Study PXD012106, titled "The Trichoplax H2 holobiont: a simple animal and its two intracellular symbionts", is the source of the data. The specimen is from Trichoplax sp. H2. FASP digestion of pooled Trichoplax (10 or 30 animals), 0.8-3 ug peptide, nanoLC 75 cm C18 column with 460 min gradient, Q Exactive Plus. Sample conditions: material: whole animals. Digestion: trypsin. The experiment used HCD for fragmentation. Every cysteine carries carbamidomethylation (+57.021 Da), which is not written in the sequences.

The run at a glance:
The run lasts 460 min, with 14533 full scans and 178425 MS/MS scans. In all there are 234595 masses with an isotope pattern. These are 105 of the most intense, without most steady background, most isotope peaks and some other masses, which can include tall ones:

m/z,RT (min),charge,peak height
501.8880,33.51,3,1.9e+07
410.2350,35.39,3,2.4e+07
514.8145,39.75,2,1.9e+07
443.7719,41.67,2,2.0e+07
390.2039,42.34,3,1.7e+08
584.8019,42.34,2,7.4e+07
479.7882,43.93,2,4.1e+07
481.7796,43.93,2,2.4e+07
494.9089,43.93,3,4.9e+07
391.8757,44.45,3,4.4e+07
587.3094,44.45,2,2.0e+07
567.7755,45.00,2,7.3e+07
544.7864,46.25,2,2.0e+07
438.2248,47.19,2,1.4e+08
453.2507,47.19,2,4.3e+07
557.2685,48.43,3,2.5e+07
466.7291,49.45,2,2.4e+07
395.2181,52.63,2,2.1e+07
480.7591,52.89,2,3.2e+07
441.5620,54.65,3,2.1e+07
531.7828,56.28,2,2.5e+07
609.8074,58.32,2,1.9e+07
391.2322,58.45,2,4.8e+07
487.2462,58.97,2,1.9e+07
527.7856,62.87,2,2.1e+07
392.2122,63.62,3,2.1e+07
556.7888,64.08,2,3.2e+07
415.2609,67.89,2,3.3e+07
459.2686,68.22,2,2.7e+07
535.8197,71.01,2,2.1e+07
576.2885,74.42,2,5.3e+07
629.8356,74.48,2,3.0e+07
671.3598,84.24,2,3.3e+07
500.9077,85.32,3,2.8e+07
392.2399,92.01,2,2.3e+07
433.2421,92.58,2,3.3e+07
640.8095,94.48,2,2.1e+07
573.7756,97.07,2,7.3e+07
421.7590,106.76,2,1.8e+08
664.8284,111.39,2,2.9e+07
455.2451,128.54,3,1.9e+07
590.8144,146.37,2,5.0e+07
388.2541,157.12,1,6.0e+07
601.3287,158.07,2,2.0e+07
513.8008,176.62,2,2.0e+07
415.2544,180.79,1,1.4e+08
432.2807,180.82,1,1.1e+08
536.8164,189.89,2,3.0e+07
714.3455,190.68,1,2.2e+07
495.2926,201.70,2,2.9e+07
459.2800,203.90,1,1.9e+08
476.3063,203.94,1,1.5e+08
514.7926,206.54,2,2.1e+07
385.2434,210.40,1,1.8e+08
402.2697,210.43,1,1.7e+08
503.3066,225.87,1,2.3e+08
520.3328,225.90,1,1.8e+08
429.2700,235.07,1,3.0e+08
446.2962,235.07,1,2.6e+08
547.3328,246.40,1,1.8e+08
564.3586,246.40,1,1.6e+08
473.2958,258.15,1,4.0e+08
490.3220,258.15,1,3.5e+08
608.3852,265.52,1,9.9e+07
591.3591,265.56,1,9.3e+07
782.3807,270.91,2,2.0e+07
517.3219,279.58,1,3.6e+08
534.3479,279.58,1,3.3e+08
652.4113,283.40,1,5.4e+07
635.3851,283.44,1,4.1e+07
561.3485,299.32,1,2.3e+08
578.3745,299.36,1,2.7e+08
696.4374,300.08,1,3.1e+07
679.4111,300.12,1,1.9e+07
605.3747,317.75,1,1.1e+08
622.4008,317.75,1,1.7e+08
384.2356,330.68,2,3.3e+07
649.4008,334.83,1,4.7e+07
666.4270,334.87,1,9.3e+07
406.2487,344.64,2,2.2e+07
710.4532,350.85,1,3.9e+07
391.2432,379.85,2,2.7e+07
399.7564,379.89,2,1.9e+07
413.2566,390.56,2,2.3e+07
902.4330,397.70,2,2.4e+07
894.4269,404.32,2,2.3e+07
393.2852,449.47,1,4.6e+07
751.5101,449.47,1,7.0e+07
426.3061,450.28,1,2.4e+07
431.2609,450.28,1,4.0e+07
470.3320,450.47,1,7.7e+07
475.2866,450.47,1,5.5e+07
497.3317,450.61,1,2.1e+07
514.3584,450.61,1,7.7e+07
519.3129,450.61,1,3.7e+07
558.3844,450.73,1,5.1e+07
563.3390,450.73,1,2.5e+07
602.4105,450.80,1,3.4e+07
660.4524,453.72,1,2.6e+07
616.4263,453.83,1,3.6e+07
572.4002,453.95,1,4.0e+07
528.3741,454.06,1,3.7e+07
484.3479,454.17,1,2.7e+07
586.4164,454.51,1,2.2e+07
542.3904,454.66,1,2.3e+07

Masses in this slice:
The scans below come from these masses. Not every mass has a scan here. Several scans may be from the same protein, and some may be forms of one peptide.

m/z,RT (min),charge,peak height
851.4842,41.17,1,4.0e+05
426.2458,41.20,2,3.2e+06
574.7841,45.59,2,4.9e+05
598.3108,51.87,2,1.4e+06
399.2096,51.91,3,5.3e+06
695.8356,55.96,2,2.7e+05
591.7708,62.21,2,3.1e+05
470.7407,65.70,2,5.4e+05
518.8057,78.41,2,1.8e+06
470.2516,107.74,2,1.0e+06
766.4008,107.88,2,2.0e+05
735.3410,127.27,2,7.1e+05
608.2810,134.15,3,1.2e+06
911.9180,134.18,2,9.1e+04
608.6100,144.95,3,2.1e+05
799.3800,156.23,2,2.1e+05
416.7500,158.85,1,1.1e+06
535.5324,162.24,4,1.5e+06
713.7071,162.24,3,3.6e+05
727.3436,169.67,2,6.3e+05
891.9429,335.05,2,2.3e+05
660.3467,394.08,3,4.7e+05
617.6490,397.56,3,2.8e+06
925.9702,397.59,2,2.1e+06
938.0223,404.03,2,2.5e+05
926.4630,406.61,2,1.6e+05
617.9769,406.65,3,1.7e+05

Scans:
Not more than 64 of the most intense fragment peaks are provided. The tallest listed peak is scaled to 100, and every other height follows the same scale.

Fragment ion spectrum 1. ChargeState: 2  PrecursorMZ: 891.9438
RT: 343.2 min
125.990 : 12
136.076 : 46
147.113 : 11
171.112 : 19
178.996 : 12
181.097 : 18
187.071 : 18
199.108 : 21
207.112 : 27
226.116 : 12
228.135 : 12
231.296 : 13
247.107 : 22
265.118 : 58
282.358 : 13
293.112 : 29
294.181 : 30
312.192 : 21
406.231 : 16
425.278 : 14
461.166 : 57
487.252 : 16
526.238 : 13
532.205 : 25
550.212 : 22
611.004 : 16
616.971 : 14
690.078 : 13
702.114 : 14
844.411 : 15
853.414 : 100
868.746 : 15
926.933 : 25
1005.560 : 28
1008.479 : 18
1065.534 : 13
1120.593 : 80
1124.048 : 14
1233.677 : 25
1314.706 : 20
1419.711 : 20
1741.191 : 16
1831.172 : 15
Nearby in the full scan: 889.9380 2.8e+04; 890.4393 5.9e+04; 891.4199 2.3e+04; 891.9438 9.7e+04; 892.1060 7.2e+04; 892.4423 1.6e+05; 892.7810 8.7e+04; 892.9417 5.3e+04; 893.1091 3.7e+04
Fragment annotation: 1120.593 [y10], 265.118 [a2], 461.166 [b4-H2O], 136.076 [immonium Y], 293.112 [b2], 1005.560 [y9], 1233.677 [y11], 532.205 [b5-H2O], 550.212 [b5], 1419.711 [y13], 187.071 [int. AD], 487.252 [int. PFLE], 406.231 [y4], 147.113 [y1]
Candidates:
  EYADALDIPFLETSAK: 90%
Protein: GTP-binding protein o-rab1 (TRIADDRAFT_49844, B3RKM7, Trichoplax adhaerens)

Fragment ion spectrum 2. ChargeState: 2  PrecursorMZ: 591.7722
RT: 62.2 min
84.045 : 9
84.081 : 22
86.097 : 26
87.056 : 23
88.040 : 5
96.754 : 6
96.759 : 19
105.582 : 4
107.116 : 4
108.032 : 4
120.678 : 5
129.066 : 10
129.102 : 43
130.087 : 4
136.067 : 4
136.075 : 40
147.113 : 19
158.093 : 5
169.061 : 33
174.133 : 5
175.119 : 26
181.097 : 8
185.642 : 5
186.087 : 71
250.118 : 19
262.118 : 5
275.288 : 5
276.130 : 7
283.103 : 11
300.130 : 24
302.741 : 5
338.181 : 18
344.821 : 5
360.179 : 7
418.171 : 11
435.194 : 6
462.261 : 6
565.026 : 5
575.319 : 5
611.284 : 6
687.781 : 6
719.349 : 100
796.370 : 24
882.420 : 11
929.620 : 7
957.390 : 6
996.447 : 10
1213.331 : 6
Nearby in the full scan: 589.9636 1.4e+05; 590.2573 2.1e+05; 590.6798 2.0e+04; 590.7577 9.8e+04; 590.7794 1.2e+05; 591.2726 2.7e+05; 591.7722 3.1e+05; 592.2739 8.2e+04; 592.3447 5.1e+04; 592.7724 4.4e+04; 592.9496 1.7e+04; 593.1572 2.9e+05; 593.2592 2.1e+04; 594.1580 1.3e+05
Fragment annotation: 719.349 [y6], 186.087 [b2], 136.075 [immonium Y], 169.061 [b2-NH3], 86.097 [immonium L/I], 175.119 [y1], 300.130 [b3], 87.056 [immonium N], 882.420 [y7], 283.103 [b3-NH3], 996.447 [y8], 84.045 [immonium Q-NH3], 360.179 [y6++], 462.261 [y4], 158.093 [a2]
Candidates:
  GQNYPCSSIR selected as M+1: 99%
Protein: WD repeat-containing protein 54 beta-propeller domain-containing protein (TRIADDRAFT_50926, B3S8T8, Trichoplax adhaerens)

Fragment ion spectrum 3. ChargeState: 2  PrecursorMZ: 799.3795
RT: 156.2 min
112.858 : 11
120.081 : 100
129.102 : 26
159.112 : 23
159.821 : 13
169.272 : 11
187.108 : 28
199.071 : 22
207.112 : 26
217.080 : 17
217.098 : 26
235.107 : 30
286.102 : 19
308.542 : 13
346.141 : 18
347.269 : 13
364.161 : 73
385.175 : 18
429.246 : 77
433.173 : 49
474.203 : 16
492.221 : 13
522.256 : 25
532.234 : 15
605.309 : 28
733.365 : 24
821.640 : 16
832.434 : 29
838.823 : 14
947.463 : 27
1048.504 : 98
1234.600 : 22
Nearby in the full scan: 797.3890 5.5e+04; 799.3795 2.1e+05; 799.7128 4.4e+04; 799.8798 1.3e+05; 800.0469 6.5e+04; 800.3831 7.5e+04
Fragment annotation: 120.081 [immonium F], 1048.504 [y9], 364.161 [y3], 433.173 [b4-H2O], 235.107 [b2], 832.434 [y7], 187.108 [int. SV], 605.309 [y5], 947.463 [y8], 207.112 [a2], 217.098 [b2-H2O], 129.102 [y1-H2O], 733.365 [y6], 159.112 [int. SV-CO], 199.071 [int. SE-H2O], 1234.600 [b11], 346.141 [b3-H2O], 217.080 [int. SE], 532.234 [b5-H2O], 492.221 [y4]
Candidates:
  FSESVTDVQLQGCK: 99%
Protein: WD repeat-containing protein 54 beta-propeller domain-containing protein (TRIADDRAFT_50926, B3S8T8, Trichoplax adhaerens)

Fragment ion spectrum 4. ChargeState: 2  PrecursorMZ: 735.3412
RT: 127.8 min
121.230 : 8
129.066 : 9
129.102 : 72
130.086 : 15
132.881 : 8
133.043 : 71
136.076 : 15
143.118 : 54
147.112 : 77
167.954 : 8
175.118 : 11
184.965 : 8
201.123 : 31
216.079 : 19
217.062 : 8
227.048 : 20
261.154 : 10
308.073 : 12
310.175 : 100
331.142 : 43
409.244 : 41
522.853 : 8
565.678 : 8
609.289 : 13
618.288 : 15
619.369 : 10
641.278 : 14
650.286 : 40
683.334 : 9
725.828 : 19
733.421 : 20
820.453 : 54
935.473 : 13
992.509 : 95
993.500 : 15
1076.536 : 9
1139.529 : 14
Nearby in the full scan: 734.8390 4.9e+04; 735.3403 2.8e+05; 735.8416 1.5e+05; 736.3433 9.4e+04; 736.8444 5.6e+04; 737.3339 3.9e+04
Fragment annotation: 310.175 [y2], 992.509 [y10], 147.112 [y1], 129.102 [y1-H2O], 133.043 [immonium C(cam)], 143.118 [a2], 820.453 [y8], 331.142 [b3], 409.244 [y3], 650.286 [y12++], 733.421 [y7], 618.288 [y12-CH4SO++], 130.086 [y1-NH3], 136.076 [immonium Y], 1139.529 [y11], 641.278 [y12-H2O++], 935.473 [y9], 308.073 [int. CM(ox)]
Candidates:
  GICM(ox)GDSGGPLVYK: 99%
Protein: Peptidase S1 domain-containing protein (TRIADDRAFT_63088, B3RNH0, Trichoplax adhaerens)

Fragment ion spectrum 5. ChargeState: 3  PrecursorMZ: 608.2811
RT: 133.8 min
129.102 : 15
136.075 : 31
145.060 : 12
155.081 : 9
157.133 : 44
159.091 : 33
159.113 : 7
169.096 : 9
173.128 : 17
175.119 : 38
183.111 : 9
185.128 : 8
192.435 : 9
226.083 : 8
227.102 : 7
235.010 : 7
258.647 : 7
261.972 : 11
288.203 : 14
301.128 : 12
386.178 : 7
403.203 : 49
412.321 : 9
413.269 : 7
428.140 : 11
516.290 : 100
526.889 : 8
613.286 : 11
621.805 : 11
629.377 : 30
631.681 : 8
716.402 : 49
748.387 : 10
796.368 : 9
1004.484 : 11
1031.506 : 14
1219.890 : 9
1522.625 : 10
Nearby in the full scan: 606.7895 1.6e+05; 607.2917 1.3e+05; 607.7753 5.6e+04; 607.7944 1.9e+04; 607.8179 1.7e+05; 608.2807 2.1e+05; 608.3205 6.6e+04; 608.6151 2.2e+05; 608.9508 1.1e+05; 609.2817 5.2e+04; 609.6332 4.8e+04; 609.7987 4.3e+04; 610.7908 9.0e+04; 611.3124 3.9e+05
Fragment annotation: 516.290 [y4], 403.203 [y3], 716.402 [y6], 175.119 [y1], 159.091 [immonium W], 136.075 [immonium Y], 629.377 [y5], 301.128 [int. YH], 145.060 [b2], 621.805 [y11++], 613.286 [y11-NH3++], 1004.484 [y9], 796.368 [y13++], 258.647 [y4++], 386.178 [y3-NH3]
Candidates:
  GSSWYHTCGASIINNR: 99%
Protein: Peptidase S1 domain-containing protein (TRIADDRAFT_63088, B3RNH0, Trichoplax adhaerens)

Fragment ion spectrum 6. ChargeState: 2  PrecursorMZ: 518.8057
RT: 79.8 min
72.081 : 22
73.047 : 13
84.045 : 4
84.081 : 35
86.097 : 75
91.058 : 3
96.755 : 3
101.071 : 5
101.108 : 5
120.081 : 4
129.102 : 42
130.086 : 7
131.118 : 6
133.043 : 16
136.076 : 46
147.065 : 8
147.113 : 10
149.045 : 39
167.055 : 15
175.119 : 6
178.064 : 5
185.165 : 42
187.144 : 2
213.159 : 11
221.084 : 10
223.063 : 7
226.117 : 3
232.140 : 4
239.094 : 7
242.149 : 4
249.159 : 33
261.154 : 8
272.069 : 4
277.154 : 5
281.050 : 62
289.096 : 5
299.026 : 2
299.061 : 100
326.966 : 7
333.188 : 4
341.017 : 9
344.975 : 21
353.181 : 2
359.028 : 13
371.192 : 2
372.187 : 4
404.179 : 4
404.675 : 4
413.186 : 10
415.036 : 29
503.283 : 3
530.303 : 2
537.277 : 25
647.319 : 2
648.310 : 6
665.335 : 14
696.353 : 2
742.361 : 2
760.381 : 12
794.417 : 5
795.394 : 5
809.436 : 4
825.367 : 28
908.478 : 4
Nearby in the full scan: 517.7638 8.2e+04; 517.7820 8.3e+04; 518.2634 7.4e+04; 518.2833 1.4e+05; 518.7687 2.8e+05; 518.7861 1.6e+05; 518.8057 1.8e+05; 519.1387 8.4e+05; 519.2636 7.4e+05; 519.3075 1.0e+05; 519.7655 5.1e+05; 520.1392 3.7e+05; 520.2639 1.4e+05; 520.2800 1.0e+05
Fragment annotation: 86.097 [immonium L/I], 136.076 [immonium Y], 129.102 [y1-H2O], 84.081 [immonium K-NH3], 72.081 [immonium V], 147.113 [y1], 130.086 [y1-NH3], 101.108 [a1], 809.436 [y7], 696.353 [y6]
Candidates:
  KVIDYVTAK: 90%
Protein: GTP-binding protein o-rab1 (TRIADDRAFT_49844, B3RKM7, Trichoplax adhaerens)
Probable second peptide in the scan: VICQGFTGR [z=2] - 175.119 [y1], 213.159 [b2], 232.140 [y2], 333.188 [y3], 537.277 [y5], 665.335 [y6], 825.367 [y7]

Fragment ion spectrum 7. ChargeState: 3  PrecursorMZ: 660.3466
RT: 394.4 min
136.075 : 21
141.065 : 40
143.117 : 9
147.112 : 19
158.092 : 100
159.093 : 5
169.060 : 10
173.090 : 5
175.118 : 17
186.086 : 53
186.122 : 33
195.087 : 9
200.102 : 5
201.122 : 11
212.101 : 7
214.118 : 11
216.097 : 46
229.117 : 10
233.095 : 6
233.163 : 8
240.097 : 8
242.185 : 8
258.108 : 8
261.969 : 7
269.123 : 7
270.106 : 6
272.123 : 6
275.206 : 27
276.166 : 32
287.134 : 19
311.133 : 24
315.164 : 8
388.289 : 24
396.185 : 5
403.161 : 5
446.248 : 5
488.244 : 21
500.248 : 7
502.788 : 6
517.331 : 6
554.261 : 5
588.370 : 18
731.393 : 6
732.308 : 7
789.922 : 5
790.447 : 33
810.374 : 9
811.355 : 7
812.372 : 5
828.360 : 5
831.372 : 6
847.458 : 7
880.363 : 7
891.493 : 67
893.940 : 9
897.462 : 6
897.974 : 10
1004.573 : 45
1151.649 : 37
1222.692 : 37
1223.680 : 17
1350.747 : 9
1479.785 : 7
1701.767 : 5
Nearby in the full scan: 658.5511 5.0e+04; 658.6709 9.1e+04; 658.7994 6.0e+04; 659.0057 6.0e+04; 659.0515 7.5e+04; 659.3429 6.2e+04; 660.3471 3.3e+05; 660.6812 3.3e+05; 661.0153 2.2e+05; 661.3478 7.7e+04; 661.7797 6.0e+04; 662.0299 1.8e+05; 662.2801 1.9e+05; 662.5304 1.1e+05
Fragment annotation: 158.092 [a2], 891.493 [y8], 186.086 [b2], 216.097 [int. TN], 1004.573 [y9], 1222.692 [y11], 1151.649 [y10], 790.447 [y7], 186.122 [int. NV-CO], 275.206 [y2], 388.289 [y3], 147.112 [y1], 287.134 [b3], 588.370 [y5], 201.122 [int. VE-CO], 214.118 [int. NV], 229.117 [int. VE], 169.060 [b2-NH3], 810.374 [b8-H2O], 1350.747 [y12], 315.164 [int. TNV], 240.097 [int. EQ-H2O], 258.108 [int. EQ], 242.185 [int. IK], 1479.785 [y13], 500.248 [b5], 269.123 [b3-H2O], 811.355 [b8-NH3], 272.123 [int. AAE], 897.462 [y16++], 270.106 [b3-NH3], 233.095 [int. TM], 517.331 [y4], 502.788 [y9++], 731.393 [y13-H2O++], 446.248 [y8++], 403.161 [int. MAAE], 789.922 [y14++], 159.093 [a2 isotope], 173.090 [int. AT], 200.102 [int. QA]
Candidates:
  NATNVEQAFLTMAAEIKK: 99%
Protein: GTP-binding protein o-rab1 (TRIADDRAFT_49844, B3RKM7, Trichoplax adhaerens)

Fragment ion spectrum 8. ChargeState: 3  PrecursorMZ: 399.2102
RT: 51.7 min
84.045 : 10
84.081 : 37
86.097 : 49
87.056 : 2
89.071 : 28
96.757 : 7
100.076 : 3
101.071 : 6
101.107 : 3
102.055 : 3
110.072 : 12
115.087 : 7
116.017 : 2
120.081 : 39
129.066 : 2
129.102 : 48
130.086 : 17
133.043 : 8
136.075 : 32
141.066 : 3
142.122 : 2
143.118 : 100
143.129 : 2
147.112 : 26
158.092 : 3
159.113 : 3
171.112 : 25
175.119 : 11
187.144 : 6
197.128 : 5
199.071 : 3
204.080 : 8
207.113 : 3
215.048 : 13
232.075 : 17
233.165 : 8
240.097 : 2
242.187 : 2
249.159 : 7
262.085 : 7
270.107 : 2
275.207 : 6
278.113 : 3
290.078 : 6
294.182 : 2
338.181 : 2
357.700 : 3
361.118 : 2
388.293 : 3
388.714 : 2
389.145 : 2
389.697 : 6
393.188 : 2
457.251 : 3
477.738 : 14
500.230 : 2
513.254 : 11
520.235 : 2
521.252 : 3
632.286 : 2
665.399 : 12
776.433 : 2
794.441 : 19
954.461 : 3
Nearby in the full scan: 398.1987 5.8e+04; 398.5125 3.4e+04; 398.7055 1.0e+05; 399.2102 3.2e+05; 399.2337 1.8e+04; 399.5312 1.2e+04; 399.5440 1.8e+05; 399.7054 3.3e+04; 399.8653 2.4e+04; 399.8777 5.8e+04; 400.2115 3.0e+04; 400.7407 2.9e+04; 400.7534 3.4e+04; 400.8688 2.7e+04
Fragment annotation: 143.118 [a2], 86.097 [immonium L/I], 129.102 [y1-H2O], 84.081 [immonium K-NH3], 136.075 [immonium Y], 147.112 [y1], 171.112 [b2], 794.441 [y6], 232.075 [int. AC], 130.086 [y1-NH3], 477.738 [y7++], 665.399 [y5], 513.254 [y8++], 84.045 [immonium E-H2O], 204.080 [int. AC-CO], 133.043 [immonium C(cam)], 262.085 [int. CE-CO], 275.207 [y2], 290.078 [int. CE], 102.055 [immonium E], 101.107 [immonium K], 388.293 [y3], 278.113 [int. YN], 954.461 [y7], 776.433 [y6-H2O], 388.714 [y6-H2O++], 87.056 [immonium N], 361.118 [int. ACE], 242.187 [int. LK]
Candidates:
  AVACEYNLKK: 99%
Protein: Peptidase S1 domain-containing protein (TRIADDRAFT_63088, B3RNH0, Trichoplax adhaerens)

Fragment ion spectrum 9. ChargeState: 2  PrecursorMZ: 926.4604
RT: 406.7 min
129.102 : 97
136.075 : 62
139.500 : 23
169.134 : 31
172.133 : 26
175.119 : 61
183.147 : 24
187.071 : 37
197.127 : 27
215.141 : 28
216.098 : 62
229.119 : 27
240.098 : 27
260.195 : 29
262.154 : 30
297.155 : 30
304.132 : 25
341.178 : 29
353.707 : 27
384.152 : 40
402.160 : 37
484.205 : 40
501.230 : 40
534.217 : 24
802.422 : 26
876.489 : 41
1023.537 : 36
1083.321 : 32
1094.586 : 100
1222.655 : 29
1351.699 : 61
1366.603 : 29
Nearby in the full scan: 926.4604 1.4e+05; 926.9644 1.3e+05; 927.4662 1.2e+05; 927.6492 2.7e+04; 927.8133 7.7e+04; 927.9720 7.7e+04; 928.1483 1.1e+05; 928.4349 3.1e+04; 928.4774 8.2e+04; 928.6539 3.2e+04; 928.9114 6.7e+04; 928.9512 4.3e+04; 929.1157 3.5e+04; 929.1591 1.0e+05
Fragment annotation: 1094.586 [y10], 129.102 [y1-H2O], 1351.699 [y12], 876.489 [y8], 384.152 [b4-H2O], 501.230 [b5], 484.205 [b5-NH3], 402.160 [b4], 187.071 [b2], 1023.537 [y9], 260.195 [y2], 1222.655 [y11], 304.132 [int. TMA]
Candidates:
  N(deam)ATNVEQAFLTMAAEIK: 95%
Protein: GTP-binding protein o-rab1 (TRIADDRAFT_49844, B3RKM7, Trichoplax adhaerens)

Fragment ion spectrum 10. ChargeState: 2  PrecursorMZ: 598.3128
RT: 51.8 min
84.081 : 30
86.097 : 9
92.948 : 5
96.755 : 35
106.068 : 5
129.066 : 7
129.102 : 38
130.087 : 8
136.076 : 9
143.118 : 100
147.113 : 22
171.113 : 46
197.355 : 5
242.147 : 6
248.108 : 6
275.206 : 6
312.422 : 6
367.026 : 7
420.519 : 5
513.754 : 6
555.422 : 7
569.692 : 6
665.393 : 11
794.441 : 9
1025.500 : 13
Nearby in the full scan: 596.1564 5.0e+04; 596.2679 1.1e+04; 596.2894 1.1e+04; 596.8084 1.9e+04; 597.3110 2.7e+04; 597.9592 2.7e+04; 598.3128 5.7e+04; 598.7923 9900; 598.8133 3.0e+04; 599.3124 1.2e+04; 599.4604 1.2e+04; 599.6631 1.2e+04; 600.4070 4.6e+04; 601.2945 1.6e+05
Same neutral mass as scan 8, at another charge and at about the same time. The peaks in common include that scan's b2, y1, y2, y5 and y6.
Fragment annotation: 143.118 [a2], 171.113 [b2], 129.102 [y1-H2O], 84.081 [immonium K-NH3], 147.113 [y1], 1025.500 [y8], 665.393 [y5], 794.441 [y6], 86.097 [immonium L/I], 136.076 [immonium Y], 130.087 [y1-NH3], 275.206 [y2], 242.147 [b3]
Candidates:
  AVACEYNLKK: 99%
Protein: Peptidase S1 domain-containing protein (TRIADDRAFT_63088, B3RNH0, Trichoplax adhaerens)

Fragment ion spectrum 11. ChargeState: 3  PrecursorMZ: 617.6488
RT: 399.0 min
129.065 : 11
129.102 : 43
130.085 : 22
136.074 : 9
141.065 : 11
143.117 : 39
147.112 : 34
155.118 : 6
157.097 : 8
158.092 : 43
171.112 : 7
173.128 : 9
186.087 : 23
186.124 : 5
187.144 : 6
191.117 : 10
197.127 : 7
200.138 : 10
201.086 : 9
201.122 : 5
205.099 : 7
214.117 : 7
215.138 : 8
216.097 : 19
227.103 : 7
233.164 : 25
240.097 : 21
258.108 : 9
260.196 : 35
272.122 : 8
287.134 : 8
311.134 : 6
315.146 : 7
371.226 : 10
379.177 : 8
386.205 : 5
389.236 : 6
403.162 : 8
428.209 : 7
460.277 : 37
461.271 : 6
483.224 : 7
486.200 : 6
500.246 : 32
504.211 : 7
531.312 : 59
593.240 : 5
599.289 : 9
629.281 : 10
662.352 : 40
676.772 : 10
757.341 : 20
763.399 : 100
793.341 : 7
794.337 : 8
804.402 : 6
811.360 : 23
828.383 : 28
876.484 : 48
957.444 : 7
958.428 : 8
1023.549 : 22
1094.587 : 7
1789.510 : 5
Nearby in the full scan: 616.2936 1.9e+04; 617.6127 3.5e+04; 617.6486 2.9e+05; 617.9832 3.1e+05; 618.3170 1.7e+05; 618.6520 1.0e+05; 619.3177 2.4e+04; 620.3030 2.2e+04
Relative to scan 9, this peptide measures about 0.98 Da lighter. The peaks in common include scan 9's y2, y8, y9 and y10. Moved by the same mass: that scan's b2 to 186.087, b5 to 500.246.
Fragment annotation: 763.399 [y7], 531.312 [y5], 876.484 [y8], 129.102 [y1-H2O], 158.092 [a2], 662.352 [y6], 460.277 [y4], 260.196 [y2], 147.112 [y1], 500.246 [b5], 828.383 [b8], 811.360 [b8-NH3], 186.087 [b2], 1023.549 [y9], 130.085 [y1-NH3], 240.097 [int. EQ-H2O], 757.341 [b7], 216.097 [int. TN], 629.281 [b6], 371.226 [y3-H2O], 258.108 [int. EQ], 201.086 [int. AE], 287.134 [b3], 403.162 [int. MAAE], 958.428 [b9-NH3], 272.122 [int. AAE], 215.138 [int. LT], 197.127 [int. LT-H2O], 957.444 [b9-H2O], 1094.587 [y10], 428.209 [int. VEQA], 214.117 [int. NV], 187.144 [int. LT-CO], 389.236 [y3], 186.124 [int. NV-CO], 386.205 [int. ATNV]
Candidates:
  NATNVEQAFLTMAAEIK: 99%
Protein: GTP-binding protein o-rab1 (TRIADDRAFT_49844, B3RKM7, Trichoplax adhaerens)

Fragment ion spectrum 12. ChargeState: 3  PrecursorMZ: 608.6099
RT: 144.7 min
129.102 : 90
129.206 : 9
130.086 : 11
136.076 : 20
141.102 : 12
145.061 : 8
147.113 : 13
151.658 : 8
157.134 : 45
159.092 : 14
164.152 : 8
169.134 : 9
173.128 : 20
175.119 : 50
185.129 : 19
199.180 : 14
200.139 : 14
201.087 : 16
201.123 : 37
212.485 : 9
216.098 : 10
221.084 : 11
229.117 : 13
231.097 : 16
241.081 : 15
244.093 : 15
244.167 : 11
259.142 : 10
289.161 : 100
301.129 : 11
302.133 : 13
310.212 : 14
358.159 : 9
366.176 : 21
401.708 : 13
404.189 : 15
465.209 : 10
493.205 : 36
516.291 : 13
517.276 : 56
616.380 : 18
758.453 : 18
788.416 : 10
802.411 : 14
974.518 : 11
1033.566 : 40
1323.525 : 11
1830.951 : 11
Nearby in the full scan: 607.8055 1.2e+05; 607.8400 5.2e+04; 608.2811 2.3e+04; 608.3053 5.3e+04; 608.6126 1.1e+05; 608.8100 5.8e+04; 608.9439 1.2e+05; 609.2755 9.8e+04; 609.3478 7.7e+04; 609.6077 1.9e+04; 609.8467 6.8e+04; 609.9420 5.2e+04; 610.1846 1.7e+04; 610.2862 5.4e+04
Compared with scan 5, the neutral mass is about 0.99 Da heavier. Shared peaks include that scan's b2 and y1. Moved by the same mass, divided by the ion's charge: that scan's y3 to 404.189, y4 to 517.276, y4++ to 259.142.
Fragment annotation: 289.161 [y2], 517.276 [y4], 175.119 [y1], 136.076 [immonium Y], 404.189 [y3], 159.092 [immonium W], 259.142 [y4++], 216.098 [int. GAS], 788.416 [y7], 145.061 [b2]
Candidates:
  GSSWYHTCGASIIN(deam)NR: 75%
Protein: Peptidase S1 domain-containing protein (TRIADDRAFT_63088, B3RNH0, Trichoplax adhaerens), if the peptide is right

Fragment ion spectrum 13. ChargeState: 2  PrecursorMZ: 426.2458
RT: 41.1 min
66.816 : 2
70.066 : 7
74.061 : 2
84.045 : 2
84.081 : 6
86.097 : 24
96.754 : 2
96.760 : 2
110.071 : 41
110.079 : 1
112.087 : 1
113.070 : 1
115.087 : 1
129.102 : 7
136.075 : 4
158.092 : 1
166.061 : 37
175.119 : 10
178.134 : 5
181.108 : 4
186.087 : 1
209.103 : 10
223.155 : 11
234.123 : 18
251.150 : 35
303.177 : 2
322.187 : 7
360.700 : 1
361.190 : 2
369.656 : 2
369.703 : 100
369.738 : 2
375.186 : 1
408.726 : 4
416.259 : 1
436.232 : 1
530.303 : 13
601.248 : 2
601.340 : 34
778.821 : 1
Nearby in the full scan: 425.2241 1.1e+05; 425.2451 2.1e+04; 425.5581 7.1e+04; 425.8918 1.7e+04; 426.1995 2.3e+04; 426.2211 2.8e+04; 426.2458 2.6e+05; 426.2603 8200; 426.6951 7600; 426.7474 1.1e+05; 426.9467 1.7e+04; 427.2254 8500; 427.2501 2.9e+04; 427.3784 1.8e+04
Fragment annotation: 369.703 [y6++], 110.071 [immonium H], 251.150 [b2], 601.340 [y5], 86.097 [immonium L/I], 530.303 [y4], 223.155 [a2], 209.103 [int. HA], 175.119 [y1], 322.187 [b3], 181.108 [int. HA-CO], 303.177 [y2], 361.190 [y6-NH3++], 84.045 [immonium Q-NH3], 112.087 [immonium R-NH3], 416.259 [y3], 436.232 [b4], 158.092 [y1-NH3], 186.087 [int. AN]
Candidates:
  IHANLQR: 99%
Protein: Guanine nucleotide-binding protein subunit gamma (TRIADDRAFT_37130, B3RMM7, Trichoplax adhaerens)

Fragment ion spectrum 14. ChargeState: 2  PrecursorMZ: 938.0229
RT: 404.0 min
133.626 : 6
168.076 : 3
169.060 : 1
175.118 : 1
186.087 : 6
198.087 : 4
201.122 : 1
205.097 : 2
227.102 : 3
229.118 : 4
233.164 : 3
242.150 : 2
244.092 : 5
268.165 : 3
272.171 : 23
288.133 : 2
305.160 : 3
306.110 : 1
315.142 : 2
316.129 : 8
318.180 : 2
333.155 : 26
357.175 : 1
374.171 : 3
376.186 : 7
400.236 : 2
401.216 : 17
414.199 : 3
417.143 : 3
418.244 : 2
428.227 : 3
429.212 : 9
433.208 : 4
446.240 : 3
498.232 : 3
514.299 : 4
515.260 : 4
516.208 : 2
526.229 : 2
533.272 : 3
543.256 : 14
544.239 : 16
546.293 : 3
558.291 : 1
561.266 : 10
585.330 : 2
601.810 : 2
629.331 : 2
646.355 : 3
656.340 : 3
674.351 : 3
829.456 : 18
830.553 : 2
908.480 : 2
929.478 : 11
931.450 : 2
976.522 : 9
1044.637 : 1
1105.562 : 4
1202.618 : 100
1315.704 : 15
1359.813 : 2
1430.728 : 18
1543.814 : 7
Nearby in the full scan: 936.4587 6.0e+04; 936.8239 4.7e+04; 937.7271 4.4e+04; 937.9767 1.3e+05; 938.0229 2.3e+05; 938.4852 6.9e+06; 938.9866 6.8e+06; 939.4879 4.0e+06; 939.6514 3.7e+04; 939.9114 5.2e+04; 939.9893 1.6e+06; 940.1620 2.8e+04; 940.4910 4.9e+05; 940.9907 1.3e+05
Fragment annotation: 417.143 [b3], 516.208 [b4], 1359.813 [y12], 1044.637 [y9]
Candidates:
  (ac)-MDQVTTLVDPLKVFVK: 90%
Protein: Protein transport protein Sec61 subunit gamma (TRIADDRAFT_63141, B3S8K3, Trichoplax adhaerens)
Probable second peptide in the scan: QGFIDLPEFPFALEPR [z=2] - 175.118 [y1], 186.087 [b2], 272.171 [y2], 333.155 [b3], 446.240 [b4], 561.266 [b5], 585.330 [y5], 674.351 [b6], 829.456 [y7], 976.522 [y8], 1105.562 [y9], 1202.618 [y10], 1430.728 [y12]

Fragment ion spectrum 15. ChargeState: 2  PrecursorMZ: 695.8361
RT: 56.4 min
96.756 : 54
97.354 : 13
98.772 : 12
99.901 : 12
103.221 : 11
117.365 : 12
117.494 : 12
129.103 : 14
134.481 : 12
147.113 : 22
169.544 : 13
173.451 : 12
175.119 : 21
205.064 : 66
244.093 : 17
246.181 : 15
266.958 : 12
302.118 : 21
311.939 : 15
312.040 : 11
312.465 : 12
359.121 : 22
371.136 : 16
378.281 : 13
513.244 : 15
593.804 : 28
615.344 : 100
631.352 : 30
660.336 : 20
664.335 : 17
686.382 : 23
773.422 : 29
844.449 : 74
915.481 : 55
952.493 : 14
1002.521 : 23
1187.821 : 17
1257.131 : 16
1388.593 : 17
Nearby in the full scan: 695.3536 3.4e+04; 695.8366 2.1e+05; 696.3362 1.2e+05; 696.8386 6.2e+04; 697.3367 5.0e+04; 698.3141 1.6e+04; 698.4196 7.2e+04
Fragment annotation: 615.344 [y6], 844.449 [y9], 205.064 [b2], 915.481 [y10], 773.422 [y8], 593.804 [y13++], 686.382 [y7], 1002.521 [y11], 147.113 [y1], 302.118 [b3], 371.136 [b4-H2O], 246.181 [y2], 129.103 [y1-H2O]
Candidates:
  M(ox)GPSSAASAPTGNVK: 99%
Protein: GTP-binding protein o-rab1 (TRIADDRAFT_49844, B3RKM7, Trichoplax adhaerens)

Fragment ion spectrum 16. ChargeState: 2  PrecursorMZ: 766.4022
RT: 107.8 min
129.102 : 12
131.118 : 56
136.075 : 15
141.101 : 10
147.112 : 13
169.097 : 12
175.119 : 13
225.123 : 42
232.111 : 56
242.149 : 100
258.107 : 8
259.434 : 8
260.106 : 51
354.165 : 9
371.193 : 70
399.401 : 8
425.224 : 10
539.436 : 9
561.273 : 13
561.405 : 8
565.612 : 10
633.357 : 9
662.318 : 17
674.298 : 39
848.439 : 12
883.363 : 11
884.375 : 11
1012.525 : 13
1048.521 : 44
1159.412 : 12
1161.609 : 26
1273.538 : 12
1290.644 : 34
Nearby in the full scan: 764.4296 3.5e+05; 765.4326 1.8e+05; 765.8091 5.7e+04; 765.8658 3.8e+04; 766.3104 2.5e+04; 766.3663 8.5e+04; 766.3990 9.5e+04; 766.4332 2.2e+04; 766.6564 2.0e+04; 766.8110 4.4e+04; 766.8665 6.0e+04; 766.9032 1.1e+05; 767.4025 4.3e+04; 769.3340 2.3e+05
Fragment annotation: 242.149 [b2], 371.193 [b3], 1048.521 [y10], 225.123 [b2-NH3], 1290.644 [y12], 1161.609 [y11], 147.112 [y1], 848.439 [y8], 129.102 [y1-H2O], 354.165 [b3-NH3], 633.357 [y6], 258.107 [int. QE]
Candidates:
  LQEIAENTSAQSIK: 90%
Protein: MIF4G domain-containing protein (TRIADDRAFT_58895, B3S3Z1, Trichoplax adhaerens)

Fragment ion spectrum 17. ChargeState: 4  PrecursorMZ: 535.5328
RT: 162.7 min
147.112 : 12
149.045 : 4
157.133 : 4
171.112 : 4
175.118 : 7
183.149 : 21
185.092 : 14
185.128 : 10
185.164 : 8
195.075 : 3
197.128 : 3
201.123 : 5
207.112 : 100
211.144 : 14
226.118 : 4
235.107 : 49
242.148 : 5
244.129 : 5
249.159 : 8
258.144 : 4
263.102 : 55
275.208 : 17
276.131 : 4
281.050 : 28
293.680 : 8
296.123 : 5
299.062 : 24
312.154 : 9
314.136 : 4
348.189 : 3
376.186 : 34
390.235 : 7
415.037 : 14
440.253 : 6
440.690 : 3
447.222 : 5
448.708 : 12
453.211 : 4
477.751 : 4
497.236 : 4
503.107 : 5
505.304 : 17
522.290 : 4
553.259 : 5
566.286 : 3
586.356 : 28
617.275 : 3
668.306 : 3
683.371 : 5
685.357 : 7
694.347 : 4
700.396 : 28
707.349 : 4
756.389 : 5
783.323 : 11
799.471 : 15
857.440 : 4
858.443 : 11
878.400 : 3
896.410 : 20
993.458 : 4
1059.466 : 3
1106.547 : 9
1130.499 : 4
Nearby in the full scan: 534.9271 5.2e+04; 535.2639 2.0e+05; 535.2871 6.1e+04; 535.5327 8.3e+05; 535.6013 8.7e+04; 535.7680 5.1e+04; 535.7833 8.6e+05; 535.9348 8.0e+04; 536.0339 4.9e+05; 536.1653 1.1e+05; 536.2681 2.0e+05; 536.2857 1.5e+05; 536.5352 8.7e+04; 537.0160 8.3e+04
Fragment annotation: 207.112 [a2], 235.107 [b2], 700.396 [y6], 586.356 [y5], 505.304 [y9++], 275.208 [y2], 799.471 [y7], 147.112 [y1], 312.154 [int. PVD], 293.680 [y5++], 390.235 [y3], 683.371 [y6-NH3], 453.211 [int. IDSH], 1130.499 [b10], 348.189 [b3]
Candidates:
  AYIDSHIQSDPLVNPVDKK: 99%
Protein: Guanine nucleotide-binding protein subunit gamma (TRIADDRAFT_37130, B3RMM7, Trichoplax adhaerens)

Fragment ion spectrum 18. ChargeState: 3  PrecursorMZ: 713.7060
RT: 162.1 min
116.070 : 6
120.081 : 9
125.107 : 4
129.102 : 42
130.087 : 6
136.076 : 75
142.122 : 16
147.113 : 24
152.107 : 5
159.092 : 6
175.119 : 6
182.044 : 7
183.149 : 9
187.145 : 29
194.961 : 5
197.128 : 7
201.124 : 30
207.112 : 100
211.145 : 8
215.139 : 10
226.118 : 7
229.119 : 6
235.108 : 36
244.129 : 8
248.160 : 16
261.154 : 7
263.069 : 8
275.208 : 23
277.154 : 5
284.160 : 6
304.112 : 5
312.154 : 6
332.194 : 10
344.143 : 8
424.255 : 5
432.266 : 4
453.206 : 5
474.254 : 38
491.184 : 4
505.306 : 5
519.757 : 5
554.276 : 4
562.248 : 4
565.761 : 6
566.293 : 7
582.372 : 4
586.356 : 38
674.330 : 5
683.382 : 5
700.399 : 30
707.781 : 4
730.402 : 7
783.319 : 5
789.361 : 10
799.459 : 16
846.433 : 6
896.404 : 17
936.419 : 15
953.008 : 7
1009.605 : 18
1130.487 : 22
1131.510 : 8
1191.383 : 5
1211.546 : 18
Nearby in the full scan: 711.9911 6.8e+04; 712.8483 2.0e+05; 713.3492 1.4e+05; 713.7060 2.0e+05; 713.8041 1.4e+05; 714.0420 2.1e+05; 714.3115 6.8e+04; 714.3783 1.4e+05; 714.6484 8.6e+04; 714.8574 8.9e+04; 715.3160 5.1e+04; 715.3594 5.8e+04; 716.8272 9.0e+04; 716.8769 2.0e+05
Same neutral mass as scan 17, in a different charge state. The peaks in common include that scan's b2, y1, y2, y5, y6 and y9++.
Fragment annotation: 207.112 [a2], 136.076 [immonium Y], 129.102 [y1-H2O], 586.356 [y5], 235.108 [b2], 700.399 [y6], 201.124 [int. ID-CO], 147.113 [y1], 275.208 [y2], 1009.605 [y9], 183.149 [int. PL-CO], 244.129 [int. DK], 211.145 [int. PL], 953.008 [y17++], 197.128 [int. PV], 229.119 [int. ID], 312.154 [int. PVD], 565.761 [b10++], 130.087 [y1-NH3], 277.154 [int. YI], 505.306 [y9++], 424.255 [int. PLVN], 453.206 [int. IDSH]
Candidates:
  AYIDSHIQSDPLVNPVDKK: 90%
Protein: Guanine nucleotide-binding protein subunit gamma (TRIADDRAFT_37130, B3RMM7, Trichoplax adhaerens)

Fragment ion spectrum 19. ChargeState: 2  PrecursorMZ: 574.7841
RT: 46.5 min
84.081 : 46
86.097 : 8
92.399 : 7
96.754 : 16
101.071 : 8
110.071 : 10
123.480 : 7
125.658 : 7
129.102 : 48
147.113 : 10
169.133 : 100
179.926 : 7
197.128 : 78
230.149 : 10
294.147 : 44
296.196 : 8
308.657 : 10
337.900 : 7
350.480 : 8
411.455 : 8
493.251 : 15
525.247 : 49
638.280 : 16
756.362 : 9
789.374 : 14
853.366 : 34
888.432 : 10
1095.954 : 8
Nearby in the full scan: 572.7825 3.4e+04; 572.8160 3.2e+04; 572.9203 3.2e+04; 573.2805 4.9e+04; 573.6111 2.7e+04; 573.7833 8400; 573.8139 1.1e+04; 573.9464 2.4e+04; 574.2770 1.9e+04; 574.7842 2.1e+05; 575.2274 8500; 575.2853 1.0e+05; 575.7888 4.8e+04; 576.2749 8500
Fragment annotation: 169.133 [a2], 197.128 [b2], 525.247 [y10++], 129.102 [y1-H2O], 84.081 [immonium K-NH3], 294.147 [y2], 853.366 [y8], 638.280 [y6], 493.251 [y10-CH4SO++], 789.374 [y8-CH4SO], 230.149 [y2-CH4SO], 147.113 [y1], 101.071 [immonium Q], 296.196 [b3]
Candidates:
  VPVSQSAADM(ox)K: 99%
Protein: Guanine nucleotide-binding protein subunit gamma (TRIADDRAFT_37130, B3RMM7, Trichoplax adhaerens)

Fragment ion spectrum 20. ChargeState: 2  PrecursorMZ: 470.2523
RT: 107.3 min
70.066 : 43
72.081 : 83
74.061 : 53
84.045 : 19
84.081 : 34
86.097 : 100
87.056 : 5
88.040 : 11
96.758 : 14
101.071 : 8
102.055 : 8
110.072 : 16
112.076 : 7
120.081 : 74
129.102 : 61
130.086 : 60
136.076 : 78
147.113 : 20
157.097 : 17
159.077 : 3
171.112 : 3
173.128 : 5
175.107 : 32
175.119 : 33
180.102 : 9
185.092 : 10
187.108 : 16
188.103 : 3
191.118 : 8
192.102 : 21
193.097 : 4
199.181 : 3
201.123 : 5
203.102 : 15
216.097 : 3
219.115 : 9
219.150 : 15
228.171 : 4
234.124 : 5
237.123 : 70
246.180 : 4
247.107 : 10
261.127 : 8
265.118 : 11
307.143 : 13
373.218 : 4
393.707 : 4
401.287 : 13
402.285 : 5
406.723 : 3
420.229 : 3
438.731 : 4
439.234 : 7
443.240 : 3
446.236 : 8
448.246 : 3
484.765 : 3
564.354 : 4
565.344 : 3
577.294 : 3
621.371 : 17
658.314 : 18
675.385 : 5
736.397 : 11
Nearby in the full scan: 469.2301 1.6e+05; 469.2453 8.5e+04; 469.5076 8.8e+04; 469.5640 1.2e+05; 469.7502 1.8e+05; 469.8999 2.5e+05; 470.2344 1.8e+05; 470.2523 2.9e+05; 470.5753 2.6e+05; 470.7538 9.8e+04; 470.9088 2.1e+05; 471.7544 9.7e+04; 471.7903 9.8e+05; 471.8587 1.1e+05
Fragment annotation: 86.097 [immonium L/I], 136.076 [immonium Y], 237.123 [a2], 129.102 [y1-H2O], 130.086 [y1-NH3], 74.061 [immonium T], 84.081 [immonium K-NH3], 147.113 [y1], 307.143 [y2], 265.118 [b2], 247.107 [b2-H2O], 675.385 [y6], 420.229 [y3]
Candidates:
  YTAALLCK: 35%
  TTDGYLLR selected as M+1: 30%
Protein: MIF4G domain-containing protein (TRIADDRAFT_58895, B3S3Z1, Trichoplax adhaerens), if the peptide is right

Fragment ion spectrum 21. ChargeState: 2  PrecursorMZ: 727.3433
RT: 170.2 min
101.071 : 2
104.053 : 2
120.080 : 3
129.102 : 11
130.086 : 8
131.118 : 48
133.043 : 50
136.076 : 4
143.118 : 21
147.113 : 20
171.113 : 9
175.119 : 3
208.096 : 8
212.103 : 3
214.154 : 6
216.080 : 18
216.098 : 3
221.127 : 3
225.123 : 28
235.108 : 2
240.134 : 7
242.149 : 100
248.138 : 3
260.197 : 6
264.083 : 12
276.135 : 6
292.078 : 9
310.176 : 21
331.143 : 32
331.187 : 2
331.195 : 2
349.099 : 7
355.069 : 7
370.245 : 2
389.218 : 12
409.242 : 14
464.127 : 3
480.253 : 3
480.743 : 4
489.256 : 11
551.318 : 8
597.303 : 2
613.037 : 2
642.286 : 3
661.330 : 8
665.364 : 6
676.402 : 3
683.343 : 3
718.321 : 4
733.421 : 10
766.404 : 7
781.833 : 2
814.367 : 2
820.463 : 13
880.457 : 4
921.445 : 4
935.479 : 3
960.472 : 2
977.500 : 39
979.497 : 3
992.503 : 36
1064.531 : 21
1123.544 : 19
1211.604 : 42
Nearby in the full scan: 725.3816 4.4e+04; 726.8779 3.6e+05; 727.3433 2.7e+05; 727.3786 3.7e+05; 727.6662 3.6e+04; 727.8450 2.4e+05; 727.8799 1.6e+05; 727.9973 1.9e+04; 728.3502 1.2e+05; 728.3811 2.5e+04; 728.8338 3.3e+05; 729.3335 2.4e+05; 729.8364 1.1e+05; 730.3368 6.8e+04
Compared with scan 4, the neutral mass is about 16.00 Da lighter. Shared peaks include that scan's b3, y1, y2, y3, y7, y9 and y10. Shifted by that mass, divided by the ion's charge: that scan's y11 to 1123.544, y12++ to 642.286.
Fragment annotation: 133.043 [immonium C(cam)], 992.503 [y10], 331.143 [b3], 143.118 [a2], 310.176 [y2], 147.113 [y1], 1123.544 [y11], 409.242 [y3], 129.102 [y1-H2O], 733.421 [y7], 171.113 [b2], 130.086 [y1-NH3], 349.099 [int. CMG], 136.076 [immonium Y], 212.103 [int. GGP], 676.402 [y6], 935.479 [y9], 642.286 [y12++], 464.127 [int. CMGD], 104.053 [immonium M]
Candidates:
  GICMGDSGGPLVYK: 99%
Protein: Peptidase S1 domain-containing protein (TRIADDRAFT_63088, B3RNH0, Trichoplax adhaerens)
Probable second peptide in the scan: IQFSPNTNYQIK [z=2] - 242.149 [b2], 260.197 [y2], 389.218 [b3], 551.318 [y4], 665.364 [y5], 766.404 [y6], 977.500 [y8], 1064.531 [y9], 1211.604 [y10]

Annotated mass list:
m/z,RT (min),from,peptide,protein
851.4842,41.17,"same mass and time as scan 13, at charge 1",IHANLQR,Guanine nucleotide-binding protein subunit gamma (B3RMM7)
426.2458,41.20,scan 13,IHANLQR,Guanine nucleotide-binding protein subunit gamma (B3RMM7)
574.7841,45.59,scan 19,VPVSQSAADM(ox)K,Guanine nucleotide-binding protein subunit gamma (B3RMM7)
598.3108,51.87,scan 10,AVACEYNLKK,Peptidase S1 domain-containing protein (B3RNH0)
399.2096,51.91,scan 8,AVACEYNLKK,Peptidase S1 domain-containing protein (B3RNH0)
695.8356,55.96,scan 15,M(ox)GPSSAASAPTGNVK,GTP-binding protein o-rab1 (B3RKM7)
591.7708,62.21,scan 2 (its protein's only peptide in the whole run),GQNYPCSSIR selected as M+1,WD repeat-containing protein 54 beta-propeller domain-containing protein (B3S8T8) (rests on one peptide)
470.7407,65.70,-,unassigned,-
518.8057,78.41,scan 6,KVIDYVTAK,GTP-binding protein o-rab1 (B3RKM7)
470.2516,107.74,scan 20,YTAALLCK (only a guess),"MIF4G domain-containing protein (B3S3Z1), if the peptide is right"
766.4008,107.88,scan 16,LQEIAENTSAQSIK,MIF4G domain-containing protein (B3S3Z1)
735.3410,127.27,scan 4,GICM(ox)GDSGGPLVYK,Peptidase S1 domain-containing protein (B3RNH0)
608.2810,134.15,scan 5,GSSWYHTCGASIINNR,Peptidase S1 domain-containing protein (B3RNH0)
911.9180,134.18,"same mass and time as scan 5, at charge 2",GSSWYHTCGASIINNR,Peptidase S1 domain-containing protein (B3RNH0)
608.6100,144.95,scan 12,GSSWYHTCGASIIN(deam)NR (uncertain),"Peptidase S1 domain-containing protein (B3RNH0), if the peptide is right"
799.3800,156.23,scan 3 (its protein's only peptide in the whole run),FSESVTDVQLQGCK,WD repeat-containing protein 54 beta-propeller domain-containing protein (B3S8T8) (rests on one peptide)
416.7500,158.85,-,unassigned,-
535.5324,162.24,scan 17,AYIDSHIQSDPLVNPVDKK,Guanine nucleotide-binding protein subunit gamma (B3RMM7)
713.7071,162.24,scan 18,AYIDSHIQSDPLVNPVDKK,Guanine nucleotide-binding protein subunit gamma (B3RMM7)
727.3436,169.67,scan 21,GICMGDSGGPLVYK,Peptidase S1 domain-containing protein (B3RNH0)
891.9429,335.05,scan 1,EYADALDIPFLETSAK,GTP-binding protein o-rab1 (B3RKM7)
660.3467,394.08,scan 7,NATNVEQAFLTMAAEIKK,GTP-binding protein o-rab1 (B3RKM7)
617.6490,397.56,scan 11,NATNVEQAFLTMAAEIK,GTP-binding protein o-rab1 (B3RKM7)
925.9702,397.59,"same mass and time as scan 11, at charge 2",NATNVEQAFLTMAAEIK,GTP-binding protein o-rab1 (B3RKM7)
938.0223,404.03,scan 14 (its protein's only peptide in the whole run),(ac)-MDQVTTLVDPLKVFVK,Protein transport protein Sec61 subunit gamma (B3S8K3) (rests on one peptide)
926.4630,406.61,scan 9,N(deam)ATNVEQAFLTMAAEIK,GTP-binding protein o-rab1 (B3RKM7)
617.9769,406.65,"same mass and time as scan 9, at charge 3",N(deam)ATNVEQAFLTMAAEIK,GTP-binding protein o-rab1 (B3RKM7)

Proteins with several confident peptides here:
- Scans 1, 6, 7, 9, 11 and 15: 5 peptides of GTP-binding protein o-rab1 (TRIADDRAFT_49844, B3RKM7, Trichoplax adhaerens). These scans cover residues 129-171 and 173-187 of its 202 residues.
- Scans 2 and 3: 2 peptides of WD repeat-containing protein 54 beta-propeller domain-containing protein (TRIADDRAFT_50926, B3S8T8, Trichoplax adhaerens). These scans cover residues 200-209 and 284-297 of its 321 residues.
- Scans 4, 5, 8, 10 and 21: 3 peptides of Peptidase S1 domain-containing protein (TRIADDRAFT_63088, B3RNH0, Trichoplax adhaerens). These scans cover residues 73-88, 107-116 and 228-241 of its 281 residues. Scan 12 may belong here too.
- Scans 13, 17, 18 and 19: 3 peptides of Guanine nucleotide-binding protein subunit gamma (TRIADDRAFT_37130, B3RMM7, Trichoplax adhaerens). These scans cover residues 17-53 of its 66 residues.